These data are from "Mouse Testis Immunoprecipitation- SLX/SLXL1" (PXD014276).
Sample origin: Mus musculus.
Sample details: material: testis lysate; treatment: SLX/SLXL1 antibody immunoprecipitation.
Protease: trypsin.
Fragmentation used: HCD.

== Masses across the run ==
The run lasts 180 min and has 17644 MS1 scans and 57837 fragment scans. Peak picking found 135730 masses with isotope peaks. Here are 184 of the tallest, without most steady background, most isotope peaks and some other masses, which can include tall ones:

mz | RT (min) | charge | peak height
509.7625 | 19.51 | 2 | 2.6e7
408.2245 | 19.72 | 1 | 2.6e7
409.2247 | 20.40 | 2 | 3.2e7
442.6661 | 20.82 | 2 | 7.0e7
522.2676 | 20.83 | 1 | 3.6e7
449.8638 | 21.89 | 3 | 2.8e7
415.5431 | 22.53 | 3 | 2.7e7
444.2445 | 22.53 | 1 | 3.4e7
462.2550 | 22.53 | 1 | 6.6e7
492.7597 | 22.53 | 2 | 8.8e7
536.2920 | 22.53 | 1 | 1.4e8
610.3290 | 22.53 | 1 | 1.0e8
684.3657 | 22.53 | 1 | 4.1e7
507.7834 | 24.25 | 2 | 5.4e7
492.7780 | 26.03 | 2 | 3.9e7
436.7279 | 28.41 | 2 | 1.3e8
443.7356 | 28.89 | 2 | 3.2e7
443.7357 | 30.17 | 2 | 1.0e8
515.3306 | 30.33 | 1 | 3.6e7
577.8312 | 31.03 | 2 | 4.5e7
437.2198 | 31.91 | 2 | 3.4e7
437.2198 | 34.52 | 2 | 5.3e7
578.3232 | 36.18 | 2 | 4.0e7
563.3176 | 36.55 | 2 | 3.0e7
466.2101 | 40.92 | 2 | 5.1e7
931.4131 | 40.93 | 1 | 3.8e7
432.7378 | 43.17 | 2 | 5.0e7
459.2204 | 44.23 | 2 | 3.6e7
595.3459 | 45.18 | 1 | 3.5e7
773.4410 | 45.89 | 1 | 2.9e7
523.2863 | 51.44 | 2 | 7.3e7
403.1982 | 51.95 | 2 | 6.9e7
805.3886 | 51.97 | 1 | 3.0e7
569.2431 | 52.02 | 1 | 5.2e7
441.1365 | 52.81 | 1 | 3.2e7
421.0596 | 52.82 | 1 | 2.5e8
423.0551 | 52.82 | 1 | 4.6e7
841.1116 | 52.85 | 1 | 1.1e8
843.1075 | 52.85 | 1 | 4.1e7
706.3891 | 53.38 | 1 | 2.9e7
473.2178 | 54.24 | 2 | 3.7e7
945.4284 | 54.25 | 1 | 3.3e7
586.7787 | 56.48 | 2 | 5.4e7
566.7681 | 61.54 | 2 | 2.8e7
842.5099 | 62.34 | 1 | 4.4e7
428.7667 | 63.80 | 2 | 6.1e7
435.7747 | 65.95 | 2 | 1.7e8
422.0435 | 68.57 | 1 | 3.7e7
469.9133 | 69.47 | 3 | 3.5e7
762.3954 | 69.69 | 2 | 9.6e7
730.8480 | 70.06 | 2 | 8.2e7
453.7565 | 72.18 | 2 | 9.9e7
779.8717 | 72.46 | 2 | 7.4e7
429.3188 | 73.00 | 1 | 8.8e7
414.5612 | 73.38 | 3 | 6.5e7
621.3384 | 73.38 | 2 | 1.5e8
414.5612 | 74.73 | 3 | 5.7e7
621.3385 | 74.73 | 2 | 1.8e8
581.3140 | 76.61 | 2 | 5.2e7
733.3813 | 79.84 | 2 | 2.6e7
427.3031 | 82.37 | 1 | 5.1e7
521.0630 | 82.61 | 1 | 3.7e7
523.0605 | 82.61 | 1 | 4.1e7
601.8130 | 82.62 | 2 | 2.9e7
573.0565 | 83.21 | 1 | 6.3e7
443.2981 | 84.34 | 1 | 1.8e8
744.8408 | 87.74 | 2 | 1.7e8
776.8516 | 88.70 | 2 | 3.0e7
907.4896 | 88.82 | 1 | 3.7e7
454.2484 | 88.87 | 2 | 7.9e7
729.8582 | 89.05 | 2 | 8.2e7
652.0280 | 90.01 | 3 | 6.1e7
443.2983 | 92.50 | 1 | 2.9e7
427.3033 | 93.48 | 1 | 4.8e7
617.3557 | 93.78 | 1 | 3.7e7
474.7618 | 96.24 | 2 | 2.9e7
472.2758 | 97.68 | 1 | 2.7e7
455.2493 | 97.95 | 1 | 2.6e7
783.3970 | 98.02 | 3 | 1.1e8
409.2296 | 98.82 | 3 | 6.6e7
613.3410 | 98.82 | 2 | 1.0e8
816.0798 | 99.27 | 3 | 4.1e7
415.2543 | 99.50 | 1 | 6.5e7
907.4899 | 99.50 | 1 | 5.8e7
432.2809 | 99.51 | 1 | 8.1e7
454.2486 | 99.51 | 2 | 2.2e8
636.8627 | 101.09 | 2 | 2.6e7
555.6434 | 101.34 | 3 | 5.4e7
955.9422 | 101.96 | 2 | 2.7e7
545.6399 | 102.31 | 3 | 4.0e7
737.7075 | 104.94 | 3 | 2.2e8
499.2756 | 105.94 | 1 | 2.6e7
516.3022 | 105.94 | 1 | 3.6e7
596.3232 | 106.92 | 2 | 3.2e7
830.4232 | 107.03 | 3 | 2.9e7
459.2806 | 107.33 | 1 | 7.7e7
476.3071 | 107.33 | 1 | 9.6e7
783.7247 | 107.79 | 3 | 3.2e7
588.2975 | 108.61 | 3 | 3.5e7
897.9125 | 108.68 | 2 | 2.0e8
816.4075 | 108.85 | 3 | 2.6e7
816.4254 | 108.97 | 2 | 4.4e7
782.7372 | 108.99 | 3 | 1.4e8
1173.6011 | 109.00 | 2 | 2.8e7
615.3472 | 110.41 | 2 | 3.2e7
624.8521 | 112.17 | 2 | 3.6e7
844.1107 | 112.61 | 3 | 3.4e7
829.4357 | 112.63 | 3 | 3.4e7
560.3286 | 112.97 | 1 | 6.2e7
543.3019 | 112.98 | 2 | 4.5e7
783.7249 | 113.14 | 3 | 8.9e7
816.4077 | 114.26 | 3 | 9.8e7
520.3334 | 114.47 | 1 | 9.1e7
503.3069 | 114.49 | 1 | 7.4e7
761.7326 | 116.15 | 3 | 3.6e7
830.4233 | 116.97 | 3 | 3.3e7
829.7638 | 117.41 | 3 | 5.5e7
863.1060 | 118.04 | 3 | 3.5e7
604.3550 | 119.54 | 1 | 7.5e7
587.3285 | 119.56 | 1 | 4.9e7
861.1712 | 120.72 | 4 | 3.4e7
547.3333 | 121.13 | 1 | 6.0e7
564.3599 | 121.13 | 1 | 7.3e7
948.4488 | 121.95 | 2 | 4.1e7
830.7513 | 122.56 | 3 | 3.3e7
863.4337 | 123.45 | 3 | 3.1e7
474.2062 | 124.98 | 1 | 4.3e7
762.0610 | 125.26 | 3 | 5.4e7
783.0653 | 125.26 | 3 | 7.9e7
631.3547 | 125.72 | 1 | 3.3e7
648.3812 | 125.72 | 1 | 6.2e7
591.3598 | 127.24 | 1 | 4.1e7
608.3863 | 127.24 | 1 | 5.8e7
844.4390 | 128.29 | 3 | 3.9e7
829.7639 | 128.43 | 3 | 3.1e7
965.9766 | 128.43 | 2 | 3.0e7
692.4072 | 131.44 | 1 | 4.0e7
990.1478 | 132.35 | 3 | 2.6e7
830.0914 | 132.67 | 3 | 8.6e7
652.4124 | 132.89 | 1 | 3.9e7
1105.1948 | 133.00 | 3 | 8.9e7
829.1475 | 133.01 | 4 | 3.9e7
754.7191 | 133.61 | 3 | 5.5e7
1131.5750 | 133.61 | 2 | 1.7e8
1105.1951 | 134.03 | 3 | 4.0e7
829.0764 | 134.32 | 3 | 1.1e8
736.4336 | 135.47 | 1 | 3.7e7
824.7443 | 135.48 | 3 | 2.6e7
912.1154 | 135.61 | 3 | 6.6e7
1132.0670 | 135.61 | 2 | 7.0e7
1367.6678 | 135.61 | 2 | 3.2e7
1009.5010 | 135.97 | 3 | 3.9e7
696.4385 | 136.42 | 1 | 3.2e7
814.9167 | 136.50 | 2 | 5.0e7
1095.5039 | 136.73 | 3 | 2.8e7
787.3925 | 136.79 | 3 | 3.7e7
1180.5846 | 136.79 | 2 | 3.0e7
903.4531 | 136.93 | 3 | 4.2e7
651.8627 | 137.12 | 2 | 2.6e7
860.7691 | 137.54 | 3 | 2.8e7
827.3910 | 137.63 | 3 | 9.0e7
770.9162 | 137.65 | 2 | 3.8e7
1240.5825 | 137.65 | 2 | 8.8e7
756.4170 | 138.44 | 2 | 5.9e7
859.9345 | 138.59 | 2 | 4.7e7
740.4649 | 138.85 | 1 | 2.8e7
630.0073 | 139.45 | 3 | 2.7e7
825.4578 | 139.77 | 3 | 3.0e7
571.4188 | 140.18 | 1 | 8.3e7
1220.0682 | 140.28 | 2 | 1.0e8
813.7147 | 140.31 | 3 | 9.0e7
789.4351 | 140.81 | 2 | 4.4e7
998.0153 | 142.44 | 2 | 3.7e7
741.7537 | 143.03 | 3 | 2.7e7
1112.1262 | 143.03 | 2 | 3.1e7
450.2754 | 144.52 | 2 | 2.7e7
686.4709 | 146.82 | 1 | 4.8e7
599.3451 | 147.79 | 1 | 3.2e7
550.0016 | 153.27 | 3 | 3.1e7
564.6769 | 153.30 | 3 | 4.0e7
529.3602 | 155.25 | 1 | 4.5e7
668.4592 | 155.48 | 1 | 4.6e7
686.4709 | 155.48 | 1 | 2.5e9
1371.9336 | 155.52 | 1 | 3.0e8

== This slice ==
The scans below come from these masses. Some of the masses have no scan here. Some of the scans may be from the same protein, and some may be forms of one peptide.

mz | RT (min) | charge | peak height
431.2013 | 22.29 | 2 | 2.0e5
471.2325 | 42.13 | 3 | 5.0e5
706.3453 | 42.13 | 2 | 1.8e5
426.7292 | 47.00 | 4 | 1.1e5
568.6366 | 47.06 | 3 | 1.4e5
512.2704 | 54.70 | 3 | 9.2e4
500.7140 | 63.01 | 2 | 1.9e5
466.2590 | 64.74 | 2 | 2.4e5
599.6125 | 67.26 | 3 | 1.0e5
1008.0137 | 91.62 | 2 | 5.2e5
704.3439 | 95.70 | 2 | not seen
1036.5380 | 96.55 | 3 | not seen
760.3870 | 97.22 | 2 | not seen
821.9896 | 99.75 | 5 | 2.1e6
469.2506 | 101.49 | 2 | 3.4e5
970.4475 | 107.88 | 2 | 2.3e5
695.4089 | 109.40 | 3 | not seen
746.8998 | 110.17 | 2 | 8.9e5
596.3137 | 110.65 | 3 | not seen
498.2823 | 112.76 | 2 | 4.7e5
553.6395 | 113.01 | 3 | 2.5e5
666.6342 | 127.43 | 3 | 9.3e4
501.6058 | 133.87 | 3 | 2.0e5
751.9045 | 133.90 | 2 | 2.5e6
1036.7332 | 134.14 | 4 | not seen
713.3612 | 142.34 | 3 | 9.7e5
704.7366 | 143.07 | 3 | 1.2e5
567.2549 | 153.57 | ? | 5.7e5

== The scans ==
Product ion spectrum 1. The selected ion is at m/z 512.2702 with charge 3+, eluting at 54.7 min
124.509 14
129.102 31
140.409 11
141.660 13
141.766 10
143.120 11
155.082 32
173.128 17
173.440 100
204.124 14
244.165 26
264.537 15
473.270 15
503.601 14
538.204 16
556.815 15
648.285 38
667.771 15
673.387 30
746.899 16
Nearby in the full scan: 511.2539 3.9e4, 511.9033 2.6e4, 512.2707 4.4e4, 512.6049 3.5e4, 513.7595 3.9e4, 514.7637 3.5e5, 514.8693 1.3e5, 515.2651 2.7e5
Peak identities:
244.165 y2+
473.270 y4+
673.387 y6+
648.285 b6+
129.102 y1-H2O+
Leading candidate: KTESSDITSLTQPK
Match confidence: probable, 90%

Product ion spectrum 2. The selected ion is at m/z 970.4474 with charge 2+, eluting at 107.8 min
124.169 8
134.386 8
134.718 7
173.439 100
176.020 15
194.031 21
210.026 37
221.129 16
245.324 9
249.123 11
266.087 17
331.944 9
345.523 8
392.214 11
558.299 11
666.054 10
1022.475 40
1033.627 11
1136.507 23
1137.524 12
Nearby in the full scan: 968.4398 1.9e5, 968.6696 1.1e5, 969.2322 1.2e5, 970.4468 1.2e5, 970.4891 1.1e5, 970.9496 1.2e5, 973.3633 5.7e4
Peak identities:
392.214 y4+
1022.475 y9+
1136.507 y10+
249.123 b2+
221.129 a2+
Leading candidate: TFAPNSSVNPWDTMSSAK
Match confidence: uncertain, 60%

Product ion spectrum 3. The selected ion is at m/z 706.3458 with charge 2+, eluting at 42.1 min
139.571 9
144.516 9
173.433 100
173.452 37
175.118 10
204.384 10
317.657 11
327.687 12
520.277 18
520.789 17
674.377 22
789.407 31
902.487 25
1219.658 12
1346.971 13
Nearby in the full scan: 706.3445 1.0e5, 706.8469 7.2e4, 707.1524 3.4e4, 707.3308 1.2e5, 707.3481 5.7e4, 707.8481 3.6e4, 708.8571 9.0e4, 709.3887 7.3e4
Peak identities:
175.118 y1+
674.377 y5+
789.407 y6+
902.487 y7+
520.277 y8++
Leading candidate: DQEHLDKEIER
Match confidence: secure, 99%

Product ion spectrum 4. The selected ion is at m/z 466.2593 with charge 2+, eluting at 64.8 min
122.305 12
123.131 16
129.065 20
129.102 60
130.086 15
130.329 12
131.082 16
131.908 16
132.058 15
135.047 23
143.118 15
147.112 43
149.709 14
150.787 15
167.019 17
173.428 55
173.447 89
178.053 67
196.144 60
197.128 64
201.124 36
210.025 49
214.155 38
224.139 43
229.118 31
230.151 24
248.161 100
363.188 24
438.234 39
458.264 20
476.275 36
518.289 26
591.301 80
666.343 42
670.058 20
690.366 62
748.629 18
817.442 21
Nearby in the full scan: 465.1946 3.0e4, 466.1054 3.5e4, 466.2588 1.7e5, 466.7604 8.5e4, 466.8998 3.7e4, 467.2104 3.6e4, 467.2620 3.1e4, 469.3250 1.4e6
Peak identities:
147.112 y1+
248.161 y2+
363.188 y3+
476.275 y4+
591.301 y5+
690.366 y6+
129.102 y1-H2O+
130.086 y1-NH3+
230.151 y2-H2O+
458.264 y4-H2O+
224.139 b2-H2O+
438.234 b4-H2O+
666.343 b6-H2O+
214.155 a2+
201.124 internal DL-CO
229.118 internal DL
Leading candidate: QIVDLDTK
Match confidence: secure, 99%

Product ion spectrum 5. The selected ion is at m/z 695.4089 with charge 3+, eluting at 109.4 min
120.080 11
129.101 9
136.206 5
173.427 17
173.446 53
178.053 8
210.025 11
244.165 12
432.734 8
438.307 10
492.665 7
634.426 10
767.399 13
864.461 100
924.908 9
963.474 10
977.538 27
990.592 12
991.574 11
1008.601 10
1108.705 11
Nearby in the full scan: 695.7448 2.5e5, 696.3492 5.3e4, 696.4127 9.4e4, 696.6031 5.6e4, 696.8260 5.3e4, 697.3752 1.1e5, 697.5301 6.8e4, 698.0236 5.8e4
Peak identities:
767.399 y6+
864.461 y7+
432.734 y7++
977.538 y8+
438.307 b4+
634.426 b6+
1008.601 b10+
990.592 b10-H2O+
991.574 b10-NH3+
Leading candidate: KPVIPVVSSTVLPSTYQIR
Match confidence: probable, 90%

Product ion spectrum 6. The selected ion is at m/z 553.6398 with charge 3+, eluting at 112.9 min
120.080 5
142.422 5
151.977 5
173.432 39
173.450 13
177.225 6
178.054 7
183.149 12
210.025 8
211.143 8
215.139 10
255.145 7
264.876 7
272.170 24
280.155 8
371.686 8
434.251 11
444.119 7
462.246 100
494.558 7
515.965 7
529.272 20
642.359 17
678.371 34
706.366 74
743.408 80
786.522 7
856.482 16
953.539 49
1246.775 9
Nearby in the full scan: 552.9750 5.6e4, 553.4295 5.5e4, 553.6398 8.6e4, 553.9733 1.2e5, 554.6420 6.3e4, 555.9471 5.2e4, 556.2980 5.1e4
Peak identities:
272.170 y2+
529.272 y4+
642.359 y5+
743.408 y6+
856.482 y7+
953.539 y8+
462.246 b4+
280.155 b5++
706.366 b6+
255.145 y2-NH3+
434.251 a4+
678.371 a6+
183.149 internal PI-CO
211.143 internal PI
215.139 internal IT
120.080 imm(F)
Leading candidate: RSAFPFPITLQEPR
Match confidence: secure, 99%

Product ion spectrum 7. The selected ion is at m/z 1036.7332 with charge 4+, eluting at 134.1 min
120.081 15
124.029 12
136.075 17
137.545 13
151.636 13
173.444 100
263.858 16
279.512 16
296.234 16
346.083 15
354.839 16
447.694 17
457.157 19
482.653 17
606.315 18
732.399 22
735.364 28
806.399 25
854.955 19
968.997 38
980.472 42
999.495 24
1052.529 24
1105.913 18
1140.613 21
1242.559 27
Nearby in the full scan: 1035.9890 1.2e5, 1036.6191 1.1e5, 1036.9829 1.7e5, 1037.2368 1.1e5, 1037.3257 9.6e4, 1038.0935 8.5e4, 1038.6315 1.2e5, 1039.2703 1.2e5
Peak identities:
606.315 y6+
735.364 y7+
806.399 y8+
980.472 y10+
1242.559 y12+
732.399 b7+
968.997 b19++
120.081 imm(F)
136.075 imm(Y)
Leading candidate: AEPLHLAPGADDLSHLALDPC(cam)LSDETYDFSSAESGSSLR
Match confidence: uncertain, 60%

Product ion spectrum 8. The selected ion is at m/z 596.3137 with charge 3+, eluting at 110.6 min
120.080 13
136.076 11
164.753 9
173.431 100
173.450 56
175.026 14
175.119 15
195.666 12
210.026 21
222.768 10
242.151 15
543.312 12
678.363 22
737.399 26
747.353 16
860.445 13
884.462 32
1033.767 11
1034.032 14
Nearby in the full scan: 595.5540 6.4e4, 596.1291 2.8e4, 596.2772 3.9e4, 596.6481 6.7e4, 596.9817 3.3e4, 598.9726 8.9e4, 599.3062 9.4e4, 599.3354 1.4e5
Peak identities:
175.119 y1+
737.399 y6+
884.462 y7+
678.363 b7+
120.080 imm(F)
Leading candidate: APQVPANPQFFSLSQR
Match confidence: probable, 90%

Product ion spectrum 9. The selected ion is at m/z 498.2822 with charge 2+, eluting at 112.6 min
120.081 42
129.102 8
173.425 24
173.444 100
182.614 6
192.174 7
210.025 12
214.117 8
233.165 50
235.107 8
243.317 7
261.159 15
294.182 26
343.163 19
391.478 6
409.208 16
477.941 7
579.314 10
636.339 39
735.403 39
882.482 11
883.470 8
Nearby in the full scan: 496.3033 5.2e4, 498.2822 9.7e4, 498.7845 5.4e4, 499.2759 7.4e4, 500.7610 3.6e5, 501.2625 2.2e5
Peak identities:
294.182 y2+
409.208 y3+
579.314 y5+
636.339 y6+
735.403 y7+
261.159 b2+
129.102 y1-H2O+
233.165 a2+
214.117 internal VGG
343.163 internal GGID
120.081 imm(F)
Leading candidate: IFVGGIDFK
Match confidence: secure, 99%

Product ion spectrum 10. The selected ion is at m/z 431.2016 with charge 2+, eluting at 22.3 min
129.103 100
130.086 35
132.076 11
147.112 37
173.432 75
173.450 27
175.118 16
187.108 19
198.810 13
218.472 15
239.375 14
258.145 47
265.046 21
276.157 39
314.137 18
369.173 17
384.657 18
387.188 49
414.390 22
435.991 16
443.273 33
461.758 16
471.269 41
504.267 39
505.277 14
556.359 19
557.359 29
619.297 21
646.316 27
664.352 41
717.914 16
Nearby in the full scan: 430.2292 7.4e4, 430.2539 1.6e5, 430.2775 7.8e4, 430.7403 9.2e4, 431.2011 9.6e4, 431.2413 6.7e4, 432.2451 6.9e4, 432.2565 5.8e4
Peak identities:
147.112 y1+
276.157 y2+
504.267 y4+
619.297 y5+
129.103 y1-H2O+
130.086 y1-NH3+
258.145 y2-H2O+
387.188 y3-H2O+
Leading candidate: NQDVEEK
Match confidence: probable, 95%

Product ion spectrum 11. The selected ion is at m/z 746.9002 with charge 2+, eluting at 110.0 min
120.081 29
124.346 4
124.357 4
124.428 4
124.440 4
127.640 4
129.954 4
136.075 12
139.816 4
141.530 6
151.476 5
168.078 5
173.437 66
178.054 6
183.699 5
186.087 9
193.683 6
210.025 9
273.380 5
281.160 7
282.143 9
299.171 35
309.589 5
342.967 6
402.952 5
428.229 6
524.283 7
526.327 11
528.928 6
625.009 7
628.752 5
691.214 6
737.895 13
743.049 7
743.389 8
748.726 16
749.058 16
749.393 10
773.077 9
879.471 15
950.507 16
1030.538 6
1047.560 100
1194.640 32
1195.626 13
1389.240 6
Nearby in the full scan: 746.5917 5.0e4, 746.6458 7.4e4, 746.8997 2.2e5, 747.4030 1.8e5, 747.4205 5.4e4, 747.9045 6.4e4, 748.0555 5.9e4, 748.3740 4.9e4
Peak identities:
879.471 y7+
950.507 y8+
1047.560 y9+
524.283 y9++
186.087 b2+
299.171 b3+
1030.538 y9-NH3+
168.078 b2-H2O+
281.160 b3-H2O+
282.143 b3-NH3+
428.229 b4-H2O+
737.895 prec-H2O++
120.081 imm(F)
136.075 imm(Y)
Leading candidate: QGIFPASYVQINR
Match confidence: probable, 90%

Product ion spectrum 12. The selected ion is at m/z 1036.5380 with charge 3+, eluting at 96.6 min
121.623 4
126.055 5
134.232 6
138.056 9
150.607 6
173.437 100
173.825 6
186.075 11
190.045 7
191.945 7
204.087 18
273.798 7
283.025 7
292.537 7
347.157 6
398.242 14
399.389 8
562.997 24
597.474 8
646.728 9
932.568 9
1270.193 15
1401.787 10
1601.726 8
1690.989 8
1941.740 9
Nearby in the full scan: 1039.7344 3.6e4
Peak identities: no ion series assigned
Leading candidate: unidentified

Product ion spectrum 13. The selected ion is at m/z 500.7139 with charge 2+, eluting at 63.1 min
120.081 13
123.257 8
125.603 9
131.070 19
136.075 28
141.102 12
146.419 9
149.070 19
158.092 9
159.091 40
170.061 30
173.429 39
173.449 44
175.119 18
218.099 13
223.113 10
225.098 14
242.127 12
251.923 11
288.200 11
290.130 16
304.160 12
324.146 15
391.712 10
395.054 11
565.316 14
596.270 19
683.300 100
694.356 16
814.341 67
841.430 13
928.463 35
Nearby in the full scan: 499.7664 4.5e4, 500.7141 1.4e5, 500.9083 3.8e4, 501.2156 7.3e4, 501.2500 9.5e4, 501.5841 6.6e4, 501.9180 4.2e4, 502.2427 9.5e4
Peak identities:
175.119 y1+
304.160 y2+
596.270 y4+
683.300 y5+
814.341 y6+
158.092 y1-NH3+
290.130 a2+
136.075 imm(Y)
159.091 imm(W)
Leading candidate: WMSYEER
Match confidence: secure, 99%

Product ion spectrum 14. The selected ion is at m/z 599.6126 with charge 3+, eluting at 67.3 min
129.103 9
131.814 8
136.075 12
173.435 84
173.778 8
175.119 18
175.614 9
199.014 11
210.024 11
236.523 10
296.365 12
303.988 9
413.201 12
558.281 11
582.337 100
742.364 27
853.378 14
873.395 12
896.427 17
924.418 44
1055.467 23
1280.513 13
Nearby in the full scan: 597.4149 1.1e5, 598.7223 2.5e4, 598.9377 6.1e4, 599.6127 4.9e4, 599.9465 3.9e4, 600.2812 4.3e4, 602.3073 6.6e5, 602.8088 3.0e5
Peak identities:
175.119 y1+
582.337 y5+
742.364 y6+
873.395 y7+
853.378 b7+
924.418 b8+
1055.467 b9+
896.427 a8+
136.075 imm(Y)
Leading candidate: SAYRDPYAMC(cam)PNPVR
Match confidence: probable, 90%

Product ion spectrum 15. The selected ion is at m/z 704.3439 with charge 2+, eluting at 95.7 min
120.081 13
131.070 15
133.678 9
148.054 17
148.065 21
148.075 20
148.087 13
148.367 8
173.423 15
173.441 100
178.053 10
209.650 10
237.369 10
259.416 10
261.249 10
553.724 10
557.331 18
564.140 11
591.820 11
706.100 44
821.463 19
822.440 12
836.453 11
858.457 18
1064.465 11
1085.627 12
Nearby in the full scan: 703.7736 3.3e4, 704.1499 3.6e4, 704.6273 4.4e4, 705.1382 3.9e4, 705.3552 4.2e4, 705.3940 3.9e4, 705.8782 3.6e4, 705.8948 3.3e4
Peak identities: no ion series assigned
Leading candidate: no peptide assigned

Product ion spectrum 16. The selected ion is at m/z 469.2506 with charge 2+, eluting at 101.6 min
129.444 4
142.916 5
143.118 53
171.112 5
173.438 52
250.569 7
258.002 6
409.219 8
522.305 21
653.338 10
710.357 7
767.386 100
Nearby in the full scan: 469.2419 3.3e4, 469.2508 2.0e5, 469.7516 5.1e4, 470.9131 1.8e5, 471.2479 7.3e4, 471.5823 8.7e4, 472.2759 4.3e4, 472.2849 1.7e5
Peak identities:
409.219 y3+
522.305 y4+
653.338 y5+
710.357 y6+
767.386 y7+
171.112 b2+
143.118 a2+
Leading candidate: GLGGMLFSR
Match confidence: secure, 99%

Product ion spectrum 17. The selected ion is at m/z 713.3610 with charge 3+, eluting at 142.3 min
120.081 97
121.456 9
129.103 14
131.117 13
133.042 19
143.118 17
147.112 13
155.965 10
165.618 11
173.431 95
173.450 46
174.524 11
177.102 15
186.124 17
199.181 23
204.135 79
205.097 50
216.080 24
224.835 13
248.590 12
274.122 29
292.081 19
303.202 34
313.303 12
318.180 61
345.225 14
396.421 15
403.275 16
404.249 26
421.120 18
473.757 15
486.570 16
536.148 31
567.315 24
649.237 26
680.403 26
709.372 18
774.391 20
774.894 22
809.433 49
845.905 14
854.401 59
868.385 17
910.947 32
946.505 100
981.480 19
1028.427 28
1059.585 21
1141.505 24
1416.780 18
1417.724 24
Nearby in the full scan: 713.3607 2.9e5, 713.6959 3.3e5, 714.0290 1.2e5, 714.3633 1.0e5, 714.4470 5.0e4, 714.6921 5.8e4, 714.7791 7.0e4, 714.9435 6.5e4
Peak identities:
147.112 y1+
204.135 y2+
303.202 y3+
404.249 y4+
567.315 y5+
680.403 y6+
809.433 y7+
946.505 y8+
473.757 y8++
1059.585 y9+
774.391 y13++
854.401 y14++
910.947 y15++
205.097 b2+
318.180 b3+
129.103 y1-H2O+
186.124 y2-H2O+
845.905 y14-NH3++
177.102 a2+
274.122 internal IC(cam)
421.120 internal C(cam)ME
536.148 internal C(cam)MED
120.081 imm(F)
133.042 imm(C(cam))
774.894 y13++ iso1
Leading candidate: FGIIC(cam)MEDLIHEIYTVGK
Match confidence: secure, 99%

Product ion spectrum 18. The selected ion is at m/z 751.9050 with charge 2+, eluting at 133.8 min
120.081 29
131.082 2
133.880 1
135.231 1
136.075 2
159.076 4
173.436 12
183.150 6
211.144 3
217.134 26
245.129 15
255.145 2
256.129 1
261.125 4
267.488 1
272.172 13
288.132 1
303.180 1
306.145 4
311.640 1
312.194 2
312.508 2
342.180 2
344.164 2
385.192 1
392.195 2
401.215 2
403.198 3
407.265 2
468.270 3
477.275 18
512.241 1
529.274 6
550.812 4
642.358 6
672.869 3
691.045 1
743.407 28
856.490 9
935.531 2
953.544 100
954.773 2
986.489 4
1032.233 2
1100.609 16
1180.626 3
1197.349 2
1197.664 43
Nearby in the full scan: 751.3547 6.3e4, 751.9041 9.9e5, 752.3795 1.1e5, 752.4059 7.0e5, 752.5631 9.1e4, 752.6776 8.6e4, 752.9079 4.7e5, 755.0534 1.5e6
Relative to scan 6, this peptide measures about 156.10 Da lighter. Shared peaks include scan 6's y2+, y4+, y5+, y6+, y7+ and y8+. Moved by the same mass: scan 6's b4+ to 306.145 (b3+ here).
Peak identities:
272.172 y2+
401.215 y3+
529.274 y4+
642.358 y5+
743.407 y6+
856.490 y7+
953.544 y8+
477.275 y8++
1100.609 y9+
550.812 y9++
1197.664 y10+
672.869 y11++
159.076 b2+
306.145 b3+
403.198 b4+
255.145 y2-NH3+
935.531 y8-H2O+
468.270 y8-H2O++
288.132 b3-H2O+
385.192 b4-H2O+
131.082 a2+
183.150 internal PI-CO
211.144 internal PI
217.134 internal FP-CO
245.129 internal FP
312.194 internal PIT
342.180 internal PFP
392.195 internal FPF
120.081 imm(F)
Leading candidate: SAFPFPITLQEPR
Match confidence: secure, 99%

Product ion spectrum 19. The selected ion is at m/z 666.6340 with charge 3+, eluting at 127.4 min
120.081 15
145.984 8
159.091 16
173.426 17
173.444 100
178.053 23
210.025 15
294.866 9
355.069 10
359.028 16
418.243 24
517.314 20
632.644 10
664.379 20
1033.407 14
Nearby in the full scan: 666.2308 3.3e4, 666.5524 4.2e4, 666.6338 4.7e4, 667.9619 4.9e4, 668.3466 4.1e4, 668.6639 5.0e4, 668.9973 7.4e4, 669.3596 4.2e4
Peak identities:
418.243 y4+
517.314 y5+
664.379 y6+
120.081 imm(F)
159.091 imm(W)
Leading candidate: VDVMQQC(cam)DDGWFVGVSR
Match confidence: uncertain, 60%

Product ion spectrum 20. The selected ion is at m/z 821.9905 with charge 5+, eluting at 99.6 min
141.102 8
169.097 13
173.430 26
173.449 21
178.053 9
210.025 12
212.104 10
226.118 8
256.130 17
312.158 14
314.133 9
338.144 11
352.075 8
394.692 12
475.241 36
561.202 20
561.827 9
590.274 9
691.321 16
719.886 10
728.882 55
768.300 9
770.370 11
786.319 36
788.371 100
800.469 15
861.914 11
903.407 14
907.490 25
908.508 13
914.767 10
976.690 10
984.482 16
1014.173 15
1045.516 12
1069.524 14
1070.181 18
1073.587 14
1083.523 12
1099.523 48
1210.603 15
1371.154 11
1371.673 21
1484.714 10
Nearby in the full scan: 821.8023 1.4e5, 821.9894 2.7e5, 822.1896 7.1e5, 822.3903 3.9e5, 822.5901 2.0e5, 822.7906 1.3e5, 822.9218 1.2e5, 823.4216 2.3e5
Peak identities:
475.241 y4+
590.274 y5+
691.321 y6+
788.371 y7+
394.692 y7++
903.407 y8+
1099.523 y10+
984.482 y28+++
1069.524 y31+++
561.202 b5+
786.319 b7+
770.370 y7-H2O+
768.300 b7-H2O+
141.102 internal PA-CO
169.097 internal PA
212.104 internal PN
256.130 internal PAS
312.158 internal PVD
Leading candidate: LC(cam)DDGPQLPASPNPTTTAHLSSHSHPSSIPVDPTDWGGR isolated at M+1
Match confidence: probable, 90%

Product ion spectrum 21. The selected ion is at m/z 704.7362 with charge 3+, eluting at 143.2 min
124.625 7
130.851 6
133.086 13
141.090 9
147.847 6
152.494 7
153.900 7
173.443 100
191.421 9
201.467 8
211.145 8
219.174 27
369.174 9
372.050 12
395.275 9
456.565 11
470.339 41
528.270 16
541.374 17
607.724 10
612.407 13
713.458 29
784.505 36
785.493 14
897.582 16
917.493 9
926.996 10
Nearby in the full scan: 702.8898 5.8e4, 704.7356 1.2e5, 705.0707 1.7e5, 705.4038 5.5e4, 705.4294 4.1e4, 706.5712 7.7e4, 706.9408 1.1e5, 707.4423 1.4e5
Peak identities:
470.339 y4+
541.374 y5+
612.407 y6+
713.458 y7+
784.505 y8+
897.582 y9+
369.174 b4-H2O+
Leading candidate: IDSATTVAAATAAAIATAAPLIK
Match confidence: probable, 90%

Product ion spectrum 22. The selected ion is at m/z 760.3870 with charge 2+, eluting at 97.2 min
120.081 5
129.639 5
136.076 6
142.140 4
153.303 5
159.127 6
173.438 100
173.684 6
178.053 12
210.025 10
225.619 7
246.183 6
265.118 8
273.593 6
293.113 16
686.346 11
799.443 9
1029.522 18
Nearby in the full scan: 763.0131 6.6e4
Peak identities:
686.346 y6+
799.443 y7+
1029.522 y9+
293.113 b2+
265.118 a2+
136.076 imm(Y)
Leading candidate: YEVVTELGPEEVR
Match confidence: probable, 90%

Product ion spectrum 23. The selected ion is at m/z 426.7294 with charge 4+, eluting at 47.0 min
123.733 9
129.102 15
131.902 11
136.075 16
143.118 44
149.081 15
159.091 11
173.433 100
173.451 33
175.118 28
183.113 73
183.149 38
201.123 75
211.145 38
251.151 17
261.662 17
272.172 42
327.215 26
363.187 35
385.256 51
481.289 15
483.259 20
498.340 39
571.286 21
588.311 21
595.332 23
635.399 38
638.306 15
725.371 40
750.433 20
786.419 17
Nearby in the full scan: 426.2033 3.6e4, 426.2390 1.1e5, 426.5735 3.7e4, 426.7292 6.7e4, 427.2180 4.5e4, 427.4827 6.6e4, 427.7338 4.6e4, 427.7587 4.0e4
Peak identities:
175.118 y1+
272.172 y2+
385.256 y3+
498.340 y4+
635.399 y5+
750.433 y6+
483.259 y8++
327.215 b3+
481.289 b5+
595.332 b6+
143.118 a2+
Leading candidate: GIRPGNSGSQDHILPR
Match confidence: secure, 99%

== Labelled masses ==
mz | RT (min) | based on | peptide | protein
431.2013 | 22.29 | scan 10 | NQDVEEK | Spmip4
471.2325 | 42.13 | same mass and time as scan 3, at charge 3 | DQEHLDKEIER | Pdrg1
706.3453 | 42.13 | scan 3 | DQEHLDKEIER | Pdrg1
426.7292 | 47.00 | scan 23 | GIRPGNSGSQDHILPR | Ddhd1
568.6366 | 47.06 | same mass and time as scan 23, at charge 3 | GIRPGNSGSQDHILPR | Ddhd1
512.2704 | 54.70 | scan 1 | KTESSDITSLTQPK | Talpid3
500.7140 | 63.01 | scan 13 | WMSYEER | Ddhd1
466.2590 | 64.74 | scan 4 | QIVDLDTK | Pdrg1
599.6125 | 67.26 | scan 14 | SAYRDPYAMC(cam)PNPVR | Spmip4
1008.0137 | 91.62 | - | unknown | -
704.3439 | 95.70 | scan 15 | unknown | -
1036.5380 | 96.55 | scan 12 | unknown | -
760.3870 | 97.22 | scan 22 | YEVVTELGPEEVR | Ddhd1
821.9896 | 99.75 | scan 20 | LC(cam)DDGPQLPASPNPTTTAHLSSHSHPSSIPVDPTDWGGR isolated at M+1 | Sorbs3
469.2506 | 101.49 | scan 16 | GLGGMLFSR | Ddhd1
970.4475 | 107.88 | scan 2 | TFAPNSSVNPWDTMSSAK (uncertain) | Spmip4, if the peptide is right
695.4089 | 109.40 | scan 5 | KPVIPVVSSTVLPSTYQIR | Pik3r4
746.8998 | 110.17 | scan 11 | QGIFPASYVQINR | Sorbs3
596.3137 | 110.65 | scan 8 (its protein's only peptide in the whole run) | APQVPANPQFFSLSQR | Uncharacterized protein (Q8BZY1) (rests on one peptide)
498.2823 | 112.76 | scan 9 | IFVGGIDFK | Boll
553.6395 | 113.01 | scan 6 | RSAFPFPITLQEPR | Sorbs3
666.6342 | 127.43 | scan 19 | VDVMQQC(cam)DDGWFVGVSR (uncertain) | Sorbs3, if the peptide is right
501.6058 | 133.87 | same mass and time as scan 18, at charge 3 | SAFPFPITLQEPR | Sorbs3
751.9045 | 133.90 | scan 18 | SAFPFPITLQEPR | Sorbs3
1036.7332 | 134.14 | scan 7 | AEPLHLAPGADDLSHLALDPC(cam)LSDETYDFSSAESGSSLR (uncertain) | Ddhd1, if the peptide is right
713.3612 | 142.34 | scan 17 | FGIIC(cam)MEDLIHEIYTVGK | Rpl7
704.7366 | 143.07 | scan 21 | IDSATTVAAATAAAIATAAPLIK | Talpid3
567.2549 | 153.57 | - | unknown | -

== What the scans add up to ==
- Scans 1 and 21: 2 peptides of Protein TALPID3 (Talpid3, E9PV87). These scans cover residues 174-196 and 392-405 of its 1520 residues.
- Scans 3 and 4: 2 peptides of p53 and DNA damage-regulated protein 1 (Pdrg1, P59048). These scans cover residues 29-36 and 80-90 of its 133 residues.
- Scans 6, 11, 18 and 20: 4 peptides of Vinexin (Sorbs3, Q9R1Z8). These scans cover residues 566-578, 584-622 and 627-640 of its 733 residues. Scan 19 may belong here too.
- Scans 10 and 14: 2 peptides of Sperm-associated microtubule inner protein 4 (Spmip4, Q9D5Y0). These scans cover residues 391-397 and 468-482 of its 588 residues. Scan 2 may belong here too.
- Scans 13, 16, 22 and 23: 4 peptides of DDHD domain containing 1 (Ddhd1, F8WIJ5). These scans cover residues 144-156, 589-595, 651-666 and 774-782 of its 918 residues. Scan 7 may belong here too.